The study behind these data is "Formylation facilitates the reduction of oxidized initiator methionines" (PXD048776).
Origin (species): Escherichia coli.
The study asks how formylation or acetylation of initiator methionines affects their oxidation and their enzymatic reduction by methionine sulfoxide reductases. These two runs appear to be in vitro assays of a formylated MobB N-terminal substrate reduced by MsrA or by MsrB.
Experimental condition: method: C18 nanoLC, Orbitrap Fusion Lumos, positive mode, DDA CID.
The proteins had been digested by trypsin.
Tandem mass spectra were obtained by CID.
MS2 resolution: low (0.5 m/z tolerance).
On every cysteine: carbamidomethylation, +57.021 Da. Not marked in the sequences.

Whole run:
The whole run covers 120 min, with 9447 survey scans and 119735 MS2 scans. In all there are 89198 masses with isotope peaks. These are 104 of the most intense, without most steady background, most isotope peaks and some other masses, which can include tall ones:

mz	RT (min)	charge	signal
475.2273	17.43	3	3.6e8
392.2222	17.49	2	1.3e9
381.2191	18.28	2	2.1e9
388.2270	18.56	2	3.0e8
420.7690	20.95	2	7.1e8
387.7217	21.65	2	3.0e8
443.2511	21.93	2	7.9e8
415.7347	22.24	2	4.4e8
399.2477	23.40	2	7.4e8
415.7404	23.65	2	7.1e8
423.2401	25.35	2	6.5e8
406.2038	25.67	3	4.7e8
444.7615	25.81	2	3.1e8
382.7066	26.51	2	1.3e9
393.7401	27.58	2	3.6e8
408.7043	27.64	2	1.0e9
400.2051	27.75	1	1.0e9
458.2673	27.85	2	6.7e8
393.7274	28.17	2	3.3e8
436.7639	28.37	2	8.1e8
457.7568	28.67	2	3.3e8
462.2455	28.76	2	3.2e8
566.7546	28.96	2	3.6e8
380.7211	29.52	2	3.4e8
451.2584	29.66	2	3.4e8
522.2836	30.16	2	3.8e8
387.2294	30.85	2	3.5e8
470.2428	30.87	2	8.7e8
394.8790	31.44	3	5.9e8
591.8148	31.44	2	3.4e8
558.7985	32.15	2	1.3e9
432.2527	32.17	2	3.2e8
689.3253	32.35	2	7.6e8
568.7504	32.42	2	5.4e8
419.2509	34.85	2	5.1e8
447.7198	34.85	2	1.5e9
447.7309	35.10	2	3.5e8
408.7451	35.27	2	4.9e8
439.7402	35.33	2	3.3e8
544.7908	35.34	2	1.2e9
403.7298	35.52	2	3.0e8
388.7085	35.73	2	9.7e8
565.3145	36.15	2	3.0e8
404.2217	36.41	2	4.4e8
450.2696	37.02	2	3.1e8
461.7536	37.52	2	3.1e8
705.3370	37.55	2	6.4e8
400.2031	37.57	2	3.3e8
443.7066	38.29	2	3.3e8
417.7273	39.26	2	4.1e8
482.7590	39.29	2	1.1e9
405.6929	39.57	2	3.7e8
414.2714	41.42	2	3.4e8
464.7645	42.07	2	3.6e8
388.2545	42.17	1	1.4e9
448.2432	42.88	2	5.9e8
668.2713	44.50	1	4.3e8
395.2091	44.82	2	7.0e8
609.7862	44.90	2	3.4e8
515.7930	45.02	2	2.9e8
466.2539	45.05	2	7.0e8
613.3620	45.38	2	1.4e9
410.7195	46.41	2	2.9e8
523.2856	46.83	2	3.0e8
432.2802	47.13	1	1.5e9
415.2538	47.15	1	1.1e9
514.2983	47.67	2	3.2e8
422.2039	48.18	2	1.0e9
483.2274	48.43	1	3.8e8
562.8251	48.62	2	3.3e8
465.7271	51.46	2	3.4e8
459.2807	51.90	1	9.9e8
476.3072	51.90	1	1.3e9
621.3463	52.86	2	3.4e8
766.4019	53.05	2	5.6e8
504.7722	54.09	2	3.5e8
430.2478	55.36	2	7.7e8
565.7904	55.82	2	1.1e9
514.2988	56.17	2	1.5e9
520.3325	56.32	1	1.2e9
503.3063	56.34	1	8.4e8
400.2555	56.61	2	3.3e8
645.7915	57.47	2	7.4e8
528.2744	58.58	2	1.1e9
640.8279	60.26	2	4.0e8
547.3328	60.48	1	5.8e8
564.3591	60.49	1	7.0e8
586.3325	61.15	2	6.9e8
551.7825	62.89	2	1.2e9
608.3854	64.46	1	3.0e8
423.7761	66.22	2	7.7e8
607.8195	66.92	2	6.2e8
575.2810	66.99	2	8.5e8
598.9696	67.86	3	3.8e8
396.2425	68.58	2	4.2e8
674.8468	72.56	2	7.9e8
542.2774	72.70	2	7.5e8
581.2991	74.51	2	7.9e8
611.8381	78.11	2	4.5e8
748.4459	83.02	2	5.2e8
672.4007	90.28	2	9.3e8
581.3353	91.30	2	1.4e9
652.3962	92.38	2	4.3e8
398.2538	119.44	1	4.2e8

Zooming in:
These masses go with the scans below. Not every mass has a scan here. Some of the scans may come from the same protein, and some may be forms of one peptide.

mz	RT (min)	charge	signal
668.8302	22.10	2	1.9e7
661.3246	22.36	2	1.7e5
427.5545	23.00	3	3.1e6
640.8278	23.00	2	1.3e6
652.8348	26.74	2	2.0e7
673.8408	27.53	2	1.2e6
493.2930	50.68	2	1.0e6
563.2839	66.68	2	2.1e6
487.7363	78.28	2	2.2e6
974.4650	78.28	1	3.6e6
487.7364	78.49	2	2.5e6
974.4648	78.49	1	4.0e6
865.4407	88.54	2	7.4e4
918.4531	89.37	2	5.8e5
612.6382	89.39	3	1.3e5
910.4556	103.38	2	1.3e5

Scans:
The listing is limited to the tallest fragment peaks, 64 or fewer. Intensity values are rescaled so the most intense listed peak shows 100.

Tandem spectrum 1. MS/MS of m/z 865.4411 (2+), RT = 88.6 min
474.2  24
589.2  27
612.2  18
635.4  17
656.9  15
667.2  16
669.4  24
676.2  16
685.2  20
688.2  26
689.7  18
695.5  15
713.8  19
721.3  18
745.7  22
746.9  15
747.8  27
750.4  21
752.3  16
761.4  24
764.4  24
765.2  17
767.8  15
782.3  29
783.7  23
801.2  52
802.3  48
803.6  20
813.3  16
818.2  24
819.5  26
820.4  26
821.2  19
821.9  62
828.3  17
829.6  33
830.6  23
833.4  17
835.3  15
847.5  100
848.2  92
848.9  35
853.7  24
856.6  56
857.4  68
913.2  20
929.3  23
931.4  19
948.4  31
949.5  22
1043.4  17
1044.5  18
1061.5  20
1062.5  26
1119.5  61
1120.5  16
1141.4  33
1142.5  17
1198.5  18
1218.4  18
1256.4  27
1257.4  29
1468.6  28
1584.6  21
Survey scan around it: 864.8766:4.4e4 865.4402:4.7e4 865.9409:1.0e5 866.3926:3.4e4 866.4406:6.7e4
Proposed peptides:
1. SGGTDNHLFLVDLVDK - 99%
Source protein: Serine hydroxymethyltransferase (glyA, Q8XA55)
Annotated peaks: {"y4": 474.2, "y5": 589.2, "y11++": 656.9, "y6": 688.2, "b8": 782.3, "y7": 801.2, "y15++": 821.9, "prec-H2O++": 856.6, "prec-NH3++": 857.4, "b9": 929.3, "y8-NH3": 931.4, "y8": 948.4, "y8 M+1": 949.5, "y9-NH3": 1044.5, "y9": 1061.5, "b11": 1141.4, "b11 M+1": 1142.5, "y10": 1198.5, "b12": 1256.4, "b14": 1468.6}

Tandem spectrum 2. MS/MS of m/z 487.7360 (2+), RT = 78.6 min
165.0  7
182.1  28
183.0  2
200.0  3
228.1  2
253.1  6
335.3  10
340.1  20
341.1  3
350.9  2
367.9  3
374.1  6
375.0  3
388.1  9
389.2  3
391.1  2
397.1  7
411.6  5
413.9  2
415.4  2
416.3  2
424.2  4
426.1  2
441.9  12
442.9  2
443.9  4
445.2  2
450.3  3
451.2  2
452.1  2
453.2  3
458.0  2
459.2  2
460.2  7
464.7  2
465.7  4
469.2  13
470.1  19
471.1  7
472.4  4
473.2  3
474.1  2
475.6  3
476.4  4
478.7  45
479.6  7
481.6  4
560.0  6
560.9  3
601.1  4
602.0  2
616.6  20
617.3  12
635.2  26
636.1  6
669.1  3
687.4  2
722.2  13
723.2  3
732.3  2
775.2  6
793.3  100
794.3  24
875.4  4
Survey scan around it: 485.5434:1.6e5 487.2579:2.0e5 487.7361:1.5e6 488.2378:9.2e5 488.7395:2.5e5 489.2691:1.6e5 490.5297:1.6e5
Proposed peptides:
1. M(ox)IIGGFSAY - 95%
Source protein: Serine hydroxymethyltransferase (glyA, Q8XA55)
Annotated peaks: {"y1": 182.1, "y2": 253.1, "y3": 340.1, "b3": 374.1, "a5": 460.2, "y4-H2O": 469.2, "b5-H2O": 470.1, "b5-H2O M+1": 471.1, "prec-H2O++": 478.7, "y6": 601.1, "y6 M+1": 602.0, "b6-H2O": 617.3, "b6": 635.2, "b6 M+1": 636.1, "b7": 722.2, "b7 M+1": 723.2, "b8-H2O": 775.2, "b8": 793.3, "b8 M+1": 794.3}

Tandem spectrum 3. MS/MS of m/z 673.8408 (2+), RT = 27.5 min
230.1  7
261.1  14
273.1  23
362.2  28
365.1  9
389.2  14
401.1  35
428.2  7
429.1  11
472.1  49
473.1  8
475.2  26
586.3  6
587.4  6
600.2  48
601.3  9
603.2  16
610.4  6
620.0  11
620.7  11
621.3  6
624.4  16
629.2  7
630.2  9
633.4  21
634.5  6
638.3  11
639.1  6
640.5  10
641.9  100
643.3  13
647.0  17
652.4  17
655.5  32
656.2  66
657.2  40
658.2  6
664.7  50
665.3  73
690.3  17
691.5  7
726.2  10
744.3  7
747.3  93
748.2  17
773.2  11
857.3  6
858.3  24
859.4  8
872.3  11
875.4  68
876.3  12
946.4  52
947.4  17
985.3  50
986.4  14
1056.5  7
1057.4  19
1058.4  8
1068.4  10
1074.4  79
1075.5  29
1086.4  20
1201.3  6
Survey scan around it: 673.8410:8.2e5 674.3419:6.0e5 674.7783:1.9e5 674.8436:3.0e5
Proposed peptides:
1. (+26)-VM(ox)QAQGSQLTNK - 90%
Source protein: Serine hydroxymethyltransferase (glyA, Q8XA55)
Annotated peaks: {"y2": 261.1, "b2": 273.1, "y3": 362.2, "y7-H2O++": 365.1, "b3": 401.1, "b4": 472.1, "b4 M+1": 473.1, "y4": 475.2, "y5-NH3": 586.3, "b5": 600.2, "b5 M+1": 601.3, "y5": 603.2, "a6": 629.2, "prec-H2O++": 664.7, "y6": 690.3, "b7-H2O": 726.2, "b7": 744.3, "y7": 747.3, "y7 M+1": 748.2, "y8-H2O": 857.3, "y8-NH3": 858.3, "y8-NH3 M+1": 859.4, "b8": 872.3, "y8": 875.4, "y8 M+1": 876.3, "y9": 946.4, "y9 M+1": 947.4, "b9": 985.3, "b9 M+1": 986.4, "y10-H2O": 1056.5, "y10-NH3": 1057.4, "b10-H2O": 1068.4, "y10": 1074.4, "y10 M+1": 1075.5, "b10": 1086.4}

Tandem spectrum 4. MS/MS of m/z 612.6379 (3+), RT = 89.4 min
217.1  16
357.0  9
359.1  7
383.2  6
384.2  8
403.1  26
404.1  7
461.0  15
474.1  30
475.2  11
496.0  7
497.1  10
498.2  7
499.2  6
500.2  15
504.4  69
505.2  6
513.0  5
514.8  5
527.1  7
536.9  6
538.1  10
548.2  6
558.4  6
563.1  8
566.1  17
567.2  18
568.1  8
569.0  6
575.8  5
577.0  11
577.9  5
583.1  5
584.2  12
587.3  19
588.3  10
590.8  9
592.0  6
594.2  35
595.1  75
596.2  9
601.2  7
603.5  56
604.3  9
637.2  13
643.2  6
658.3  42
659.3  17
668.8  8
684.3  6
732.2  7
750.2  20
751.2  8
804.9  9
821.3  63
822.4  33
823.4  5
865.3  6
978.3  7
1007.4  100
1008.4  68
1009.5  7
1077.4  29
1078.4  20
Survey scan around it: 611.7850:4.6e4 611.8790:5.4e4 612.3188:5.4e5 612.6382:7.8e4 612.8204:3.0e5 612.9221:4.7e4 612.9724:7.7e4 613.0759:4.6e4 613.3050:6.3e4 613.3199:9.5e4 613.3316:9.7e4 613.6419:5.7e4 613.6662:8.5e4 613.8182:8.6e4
Proposed peptides:
1. EGGIFWM(ox)DSLAIPANAK - 90%
Source protein: Spermidine/putrescine-binding periplasmic protein (potD, P0AFK9)
Annotated peaks: {"b4": 357.0, "y4": 403.1, "y4 M+1": 404.1, "y5": 500.2, "b5": 504.4, "b5 M+1": 505.2, "b10++": 577.0, "b11-H2O++": 603.5, "b12++": 668.8, "y7": 684.3}

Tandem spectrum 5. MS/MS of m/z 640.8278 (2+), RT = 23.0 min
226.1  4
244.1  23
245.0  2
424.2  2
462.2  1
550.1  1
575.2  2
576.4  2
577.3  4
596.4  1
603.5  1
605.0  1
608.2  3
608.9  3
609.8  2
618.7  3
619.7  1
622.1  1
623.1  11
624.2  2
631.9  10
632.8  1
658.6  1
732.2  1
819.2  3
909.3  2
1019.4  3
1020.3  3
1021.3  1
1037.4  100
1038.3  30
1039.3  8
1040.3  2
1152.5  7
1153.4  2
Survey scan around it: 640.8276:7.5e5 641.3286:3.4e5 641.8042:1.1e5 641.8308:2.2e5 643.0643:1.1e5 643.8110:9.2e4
Proposed peptides:
1. KLGYSGNTTDPK - 90%
Source protein: Spermidine/putrescine-binding periplasmic protein (potD, P0AFK9)
Annotated peaks: {"y2-H2O": 226.1, "y2": 244.1, "b4": 462.2, "prec-H2O++": 631.9, "y8": 819.2, "b10-H2O": 1019.4, "b10-NH3": 1020.3, "b10": 1037.4, "b10 M+1": 1038.3, "y10": 1039.3, "y10 M+1": 1040.3, "y11": 1152.5, "y11 M+1": 1153.4}

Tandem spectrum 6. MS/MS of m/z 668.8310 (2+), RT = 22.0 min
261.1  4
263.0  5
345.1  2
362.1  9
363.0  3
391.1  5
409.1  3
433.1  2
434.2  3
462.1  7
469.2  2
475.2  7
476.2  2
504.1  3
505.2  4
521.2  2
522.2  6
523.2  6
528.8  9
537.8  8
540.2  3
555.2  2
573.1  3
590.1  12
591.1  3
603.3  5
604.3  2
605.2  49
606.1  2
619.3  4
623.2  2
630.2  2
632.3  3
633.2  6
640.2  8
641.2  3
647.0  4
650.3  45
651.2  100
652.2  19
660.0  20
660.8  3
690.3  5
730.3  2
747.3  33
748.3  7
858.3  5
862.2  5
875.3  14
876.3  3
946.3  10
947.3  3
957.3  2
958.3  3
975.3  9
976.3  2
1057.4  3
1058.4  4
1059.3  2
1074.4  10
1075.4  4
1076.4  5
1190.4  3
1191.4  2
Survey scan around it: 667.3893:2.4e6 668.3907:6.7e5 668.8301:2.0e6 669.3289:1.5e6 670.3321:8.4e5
Relative to scan 3, the neutral mass is about 10.02 Da lighter. Recurring here: that scan's y3, y4, y5, y6, y7, y8, y9 and y10. Moved by the same mass: scan 3's b2 to 263.0, b3 to 391.1, b4 to 462.1, b5 to 590.1, b8 to 862.2.
Proposed peptides:
1. VM(diox)QAQGSQLTNK - 90%
Source protein: Serine hydroxymethyltransferase (glyA, Q8XA55)
Annotated peaks: {"y2": 261.1, "b2": 263.0, "y3-NH3": 345.1, "y3": 362.1, "b3": 391.1, "a4": 434.2, "b4": 462.1, "y4": 475.2, "y4 M+1": 476.2, "y10-H2O++": 528.8, "y10++": 537.8, "b5-NH3": 573.1, "b5": 590.1, "b5 M+1": 591.1, "y5": 603.3, "y5 M+1": 604.3, "b6-NH3": 630.2, "b6": 647.0, "prec-H2O++": 660.0, "y6": 690.3, "y7-NH3": 730.3, "y7": 747.3, "y7 M+1": 748.3, "y8-NH3": 858.3, "b8": 862.2, "y8": 875.3, "y8 M+1": 876.3, "y9": 946.3, "b9-H2O": 957.3, "b9-NH3": 958.3, "b9": 975.3, "b9 M+1": 976.3, "y10-NH3": 1057.4, "b10-H2O": 1058.4, "y10": 1074.4, "y10 M+1": 1075.4, "b10": 1076.4, "b11": 1190.4, "b11 M+1": 1191.4}

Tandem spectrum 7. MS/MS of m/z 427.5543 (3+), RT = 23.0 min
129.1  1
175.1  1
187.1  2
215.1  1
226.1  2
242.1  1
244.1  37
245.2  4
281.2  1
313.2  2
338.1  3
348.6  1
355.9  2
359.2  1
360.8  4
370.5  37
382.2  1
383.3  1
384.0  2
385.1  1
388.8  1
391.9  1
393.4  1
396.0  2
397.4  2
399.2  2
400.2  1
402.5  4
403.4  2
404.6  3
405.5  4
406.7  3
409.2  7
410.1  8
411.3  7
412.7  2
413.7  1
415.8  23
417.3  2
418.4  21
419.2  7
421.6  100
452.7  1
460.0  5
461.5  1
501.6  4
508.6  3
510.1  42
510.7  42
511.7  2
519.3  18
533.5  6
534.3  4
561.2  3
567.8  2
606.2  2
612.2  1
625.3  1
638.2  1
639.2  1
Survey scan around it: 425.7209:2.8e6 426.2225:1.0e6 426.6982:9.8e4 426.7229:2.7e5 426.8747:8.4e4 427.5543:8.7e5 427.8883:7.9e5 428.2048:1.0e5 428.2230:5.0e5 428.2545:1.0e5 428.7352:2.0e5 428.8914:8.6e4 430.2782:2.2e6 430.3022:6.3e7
Proposed peptides: unassigned

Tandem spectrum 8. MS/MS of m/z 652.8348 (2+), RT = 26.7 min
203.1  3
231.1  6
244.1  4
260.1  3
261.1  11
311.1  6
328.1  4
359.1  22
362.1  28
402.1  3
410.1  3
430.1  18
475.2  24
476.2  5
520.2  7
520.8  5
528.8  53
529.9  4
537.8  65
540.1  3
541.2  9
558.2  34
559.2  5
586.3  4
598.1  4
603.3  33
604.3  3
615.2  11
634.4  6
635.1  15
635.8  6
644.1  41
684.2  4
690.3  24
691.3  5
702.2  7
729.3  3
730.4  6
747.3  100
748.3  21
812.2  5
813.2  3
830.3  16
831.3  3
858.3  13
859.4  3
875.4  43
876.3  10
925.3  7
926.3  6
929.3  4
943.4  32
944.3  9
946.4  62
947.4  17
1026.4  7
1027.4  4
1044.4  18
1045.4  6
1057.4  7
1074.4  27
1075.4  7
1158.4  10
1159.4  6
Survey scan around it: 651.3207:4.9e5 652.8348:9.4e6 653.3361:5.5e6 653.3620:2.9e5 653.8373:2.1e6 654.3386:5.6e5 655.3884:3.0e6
Against scan 6, this peptide measures about 31.99 Da lighter. Shared peaks include scan 6's y4, y5, y6, y7, y8, y9, y10 and y10++. Moved by the same mass: scan 6's b2 to 231.1, b3 to 359.1, b4 to 430.1, b5 to 558.2, b6 to 615.2.
Proposed peptides:
1. VMQAQGSQLTNK - 99%
Source protein: Serine hydroxymethyltransferase (glyA, Q8XA55)
Annotated peaks: {"a2": 203.1, "b2": 231.1, "y2-NH3": 244.1, "y2": 261.1, "b3": 359.1, "y3": 362.1, "a4": 402.1, "b4": 430.1, "y4": 475.2, "y4 M+1": 476.2, "y10-H2O++": 528.8, "y10++": 537.8, "b5-H2O": 540.1, "b5-NH3": 541.2, "b5": 558.2, "b5 M+1": 559.2, "y5-NH3": 586.3, "b6-NH3": 598.1, "y5": 603.3, "y5 M+1": 604.3, "b6": 615.2, "prec-H2O++": 644.1, "b7-H2O": 684.2, "y6": 690.3, "y6 M+1": 691.3, "b7": 702.2, "y7-H2O": 729.3, "y7-NH3": 730.4, "y7": 747.3, "y7 M+1": 748.3, "b8-H2O": 812.2, "b8": 830.3, "b8 M+1": 831.3, "y8-NH3": 858.3, "y8-NH3 M+1": 859.4, "y8": 875.4, "y8 M+1": 876.3, "b9-H2O": 925.3, "y9-NH3": 929.3, "b9": 943.4, "b9 M+1": 944.3, "y9": 946.4, "y9 M+1": 947.4, "b10-H2O": 1026.4, "b10": 1044.4, "b10 M+1": 1045.4, "y10-NH3": 1057.4, "y10": 1074.4, "y10 M+1": 1075.4, "b11": 1158.4, "b11 M+1": 1159.4}

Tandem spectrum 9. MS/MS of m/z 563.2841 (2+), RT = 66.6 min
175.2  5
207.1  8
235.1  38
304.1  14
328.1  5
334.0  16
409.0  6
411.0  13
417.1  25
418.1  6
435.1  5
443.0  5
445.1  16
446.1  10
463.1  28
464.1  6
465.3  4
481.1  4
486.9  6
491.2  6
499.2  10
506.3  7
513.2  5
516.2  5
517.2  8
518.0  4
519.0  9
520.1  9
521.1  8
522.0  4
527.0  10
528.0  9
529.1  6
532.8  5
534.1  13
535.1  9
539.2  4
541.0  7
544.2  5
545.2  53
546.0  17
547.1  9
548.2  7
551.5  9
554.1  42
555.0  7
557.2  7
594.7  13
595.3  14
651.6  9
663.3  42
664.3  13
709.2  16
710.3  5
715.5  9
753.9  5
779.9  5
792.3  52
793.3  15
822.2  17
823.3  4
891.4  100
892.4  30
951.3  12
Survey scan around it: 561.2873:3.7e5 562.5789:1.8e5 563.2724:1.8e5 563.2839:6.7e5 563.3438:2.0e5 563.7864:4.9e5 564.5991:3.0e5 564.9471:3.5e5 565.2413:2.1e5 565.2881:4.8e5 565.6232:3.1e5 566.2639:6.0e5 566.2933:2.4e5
Proposed peptides:
1. AM(diox)VEVFLER - 90%
Source protein: Serine hydroxymethyltransferase (glyA, Q8XA55)
Annotated peaks: {"a2": 207.1, "b2": 235.1, "y2": 304.1, "b3": 334.0, "y3": 417.1, "y3 M+1": 418.1, "a4": 435.1, "b4-H2O": 445.1, "b4": 463.1, "b4 M+1": 464.1, "b5-H2O": 544.2, "prec-H2O++": 554.1, "y5": 663.3, "y5 M+1": 664.3, "b6": 709.2, "b6 M+1": 710.3, "y6": 792.3, "y6 M+1": 793.3, "b7": 822.2, "b7 M+1": 823.3, "y7": 891.4, "y7 M+1": 892.4, "b8": 951.3}

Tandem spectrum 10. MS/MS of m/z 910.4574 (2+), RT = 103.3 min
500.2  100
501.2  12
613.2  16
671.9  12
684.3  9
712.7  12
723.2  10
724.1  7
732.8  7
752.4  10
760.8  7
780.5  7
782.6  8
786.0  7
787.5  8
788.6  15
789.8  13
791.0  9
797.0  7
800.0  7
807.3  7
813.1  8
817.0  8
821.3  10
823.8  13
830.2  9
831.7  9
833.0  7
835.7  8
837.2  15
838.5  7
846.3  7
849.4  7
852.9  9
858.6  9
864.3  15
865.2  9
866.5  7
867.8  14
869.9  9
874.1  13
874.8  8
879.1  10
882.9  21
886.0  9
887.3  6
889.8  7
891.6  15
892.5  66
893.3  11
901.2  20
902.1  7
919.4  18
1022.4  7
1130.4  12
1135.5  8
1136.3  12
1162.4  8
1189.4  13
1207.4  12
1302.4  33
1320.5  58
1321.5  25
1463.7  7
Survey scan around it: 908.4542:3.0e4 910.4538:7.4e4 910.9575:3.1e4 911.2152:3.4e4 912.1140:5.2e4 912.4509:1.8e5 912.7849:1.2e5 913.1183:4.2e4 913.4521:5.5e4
Proposed peptides:
1. EGGIFWMDSLAIPANAK - 99%
Source protein: Spermidine/putrescine-binding periplasmic protein (potD, P0AFK9)
Annotated peaks: {"y5": 500.2, "y5 M+1": 501.2, "y6": 613.2, "y7": 684.3, "b7": 821.3, "y9-H2O": 866.5, "prec-H2O++": 901.2, "y11": 1130.4, "b10": 1136.3, "b11-H2O": 1189.4, "b11": 1207.4, "b12-H2O": 1302.4, "b12": 1320.5, "b12 M+1": 1321.5, "y13": 1463.7}

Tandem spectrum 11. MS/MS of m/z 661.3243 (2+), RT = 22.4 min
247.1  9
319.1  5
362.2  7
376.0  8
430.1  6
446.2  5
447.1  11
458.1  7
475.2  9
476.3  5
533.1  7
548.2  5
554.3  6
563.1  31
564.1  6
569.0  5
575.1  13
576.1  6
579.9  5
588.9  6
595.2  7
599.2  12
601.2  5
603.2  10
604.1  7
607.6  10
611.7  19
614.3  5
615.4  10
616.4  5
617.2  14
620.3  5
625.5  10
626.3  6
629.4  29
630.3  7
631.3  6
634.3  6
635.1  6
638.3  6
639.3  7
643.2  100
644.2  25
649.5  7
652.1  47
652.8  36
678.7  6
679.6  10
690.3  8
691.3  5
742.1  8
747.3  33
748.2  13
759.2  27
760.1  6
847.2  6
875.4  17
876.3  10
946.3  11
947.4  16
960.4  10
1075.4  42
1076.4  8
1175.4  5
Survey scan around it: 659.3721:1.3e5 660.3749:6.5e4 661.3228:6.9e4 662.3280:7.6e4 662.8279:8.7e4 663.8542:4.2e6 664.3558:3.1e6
Relative to scan 8, this peptide measures about 16.98 Da heavier. Shared peaks include that scan's y3, y4, y5, y6, y7, y8 and y9. Shifted by that mass: that scan's b3 to 376.0, b4 to 447.1, b5 to 575.1, b8 to 847.2, b9 to 960.4.
Proposed peptides:
1. VM(ox)Q(deam)AQGSQLTNK - 90%
2. VM(ox)QAQ(deam)GSQLTNK - 5%
The fragments leave the site open.
Source protein: Serine hydroxymethyltransferase (glyA, Q8XA55)
Annotated peaks (top candidate): {"b2": 247.1, "y3": 362.2, "b3": 376.0, "b4-NH3": 430.1, "b4": 447.1, "y4-NH3": 458.1, "y4": 475.2, "b5": 575.1, "b5 M+1": 576.1, "y5": 603.2, "y11++": 611.7, "b6-H2O": 614.3, "prec-H2O++": 652.1, "y6": 690.3, "y7": 747.3, "y7 M+1": 748.2, "b8": 847.2, "y8": 875.4, "y8 M+1": 876.3, "y9": 946.3, "b9": 960.4, "y10": 1075.4, "y10 M+1": 1076.4, "b11": 1175.4}

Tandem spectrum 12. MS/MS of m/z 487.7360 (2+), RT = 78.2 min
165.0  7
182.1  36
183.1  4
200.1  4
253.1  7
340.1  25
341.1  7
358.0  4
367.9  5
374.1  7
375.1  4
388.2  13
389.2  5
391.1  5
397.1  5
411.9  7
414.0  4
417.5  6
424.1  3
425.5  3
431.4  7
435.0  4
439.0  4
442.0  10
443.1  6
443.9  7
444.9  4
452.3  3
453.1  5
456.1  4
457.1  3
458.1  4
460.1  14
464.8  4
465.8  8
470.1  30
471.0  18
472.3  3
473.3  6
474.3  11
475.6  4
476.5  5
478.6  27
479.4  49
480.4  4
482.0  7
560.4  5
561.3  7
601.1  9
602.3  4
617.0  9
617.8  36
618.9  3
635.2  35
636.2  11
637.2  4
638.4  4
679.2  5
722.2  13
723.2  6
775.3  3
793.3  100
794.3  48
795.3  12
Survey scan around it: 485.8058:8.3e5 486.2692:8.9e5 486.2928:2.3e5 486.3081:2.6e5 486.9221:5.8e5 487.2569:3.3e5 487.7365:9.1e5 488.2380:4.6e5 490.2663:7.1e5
The same precursor as scan 2 and at about the same time. The peaks in common include that scan's b3, b6, b7, b8, y1, y2, y3 and y6.
Proposed peptides:
1. M(ox)IIGGFSAY - 98%
Source protein: Serine hydroxymethyltransferase (glyA, Q8XA55)
Annotated peaks: {"y1": 182.1, "y2": 253.1, "y3": 340.1, "b3": 374.1, "a5": 460.1, "b5-H2O": 470.1, "prec-H2O++": 478.6, "y6": 601.1, "y6 M+1": 602.3, "b6": 635.2, "b6 M+1": 636.2, "b7": 722.2, "b7 M+1": 723.2, "b8-H2O": 775.3, "b8": 793.3, "b8 M+1": 794.3}

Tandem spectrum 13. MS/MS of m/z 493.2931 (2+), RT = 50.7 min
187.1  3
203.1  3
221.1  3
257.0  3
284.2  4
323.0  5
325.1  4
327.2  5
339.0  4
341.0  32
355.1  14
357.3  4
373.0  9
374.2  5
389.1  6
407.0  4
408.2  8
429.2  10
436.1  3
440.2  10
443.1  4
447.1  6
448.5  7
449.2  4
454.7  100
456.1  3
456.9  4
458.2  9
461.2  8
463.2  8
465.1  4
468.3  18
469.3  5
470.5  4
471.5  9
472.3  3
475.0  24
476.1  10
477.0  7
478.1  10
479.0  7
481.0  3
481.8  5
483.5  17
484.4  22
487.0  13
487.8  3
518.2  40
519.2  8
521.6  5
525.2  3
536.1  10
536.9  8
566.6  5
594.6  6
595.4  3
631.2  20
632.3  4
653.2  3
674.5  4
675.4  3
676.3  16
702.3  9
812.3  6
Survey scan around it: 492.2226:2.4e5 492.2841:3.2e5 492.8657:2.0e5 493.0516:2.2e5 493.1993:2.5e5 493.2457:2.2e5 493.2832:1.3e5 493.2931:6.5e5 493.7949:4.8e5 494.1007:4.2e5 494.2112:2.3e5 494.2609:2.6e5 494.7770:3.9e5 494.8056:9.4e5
Proposed peptides:
1. IGLALGSGAAR - 99%
Source protein: NTE family protein RssA (rssA, P0AFR0)
Annotated peaks: {"b3": 284.2, "a4": 327.2, "b4": 355.1, "y4": 374.2, "a5": 440.2, "y5-H2O": 443.1, "y5": 461.2, "b5": 468.3, "b5 M+1": 469.3, "prec-H2O++": 484.4, "y6": 518.2, "y6 M+1": 519.2, "b6": 525.2, "y7": 631.2, "y7 M+1": 632.3, "y8": 702.3}

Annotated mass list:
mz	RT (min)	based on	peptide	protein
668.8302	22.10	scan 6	VM(diox)QAQGSQLTNK	glyA
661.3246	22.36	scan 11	VM(ox)Q(deam)AQGSQLTNK (site uncertain)	glyA
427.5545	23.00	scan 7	unassigned	-
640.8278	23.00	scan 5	KLGYSGNTTDPK	potD
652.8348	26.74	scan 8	VMQAQGSQLTNK	glyA
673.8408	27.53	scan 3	(+26)-VM(ox)QAQGSQLTNK	glyA
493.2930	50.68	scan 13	IGLALGSGAAR	rssA
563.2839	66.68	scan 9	AM(diox)VEVFLER	glyA
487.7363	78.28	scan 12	M(ox)IIGGFSAY	glyA
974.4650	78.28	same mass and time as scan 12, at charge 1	M(ox)IIGGFSAY	glyA
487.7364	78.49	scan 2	M(ox)IIGGFSAY	glyA
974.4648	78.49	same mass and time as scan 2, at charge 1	M(ox)IIGGFSAY	glyA
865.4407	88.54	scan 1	SGGTDNHLFLVDLVDK	glyA
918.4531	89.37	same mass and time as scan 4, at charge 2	EGGIFWM(ox)DSLAIPANAK	potD
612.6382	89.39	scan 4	EGGIFWM(ox)DSLAIPANAK	potD
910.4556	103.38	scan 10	EGGIFWMDSLAIPANAK	potD

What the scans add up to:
- Scans 1, 2, 3, 6, 8, 9, 11 and 12: 4 peptides of Serine hydroxymethyltransferase (glyA, Q8XA55). These scans cover residues 43-54, 169-177, 297-305 and 311-326 of its 417 residues.
- Scans 4, 5 and 10: 2 peptides of Spermidine/putrescine-binding periplasmic protein (potD, P0AFK9). These scans cover residues 179-190 and 250-266 of its 348 residues.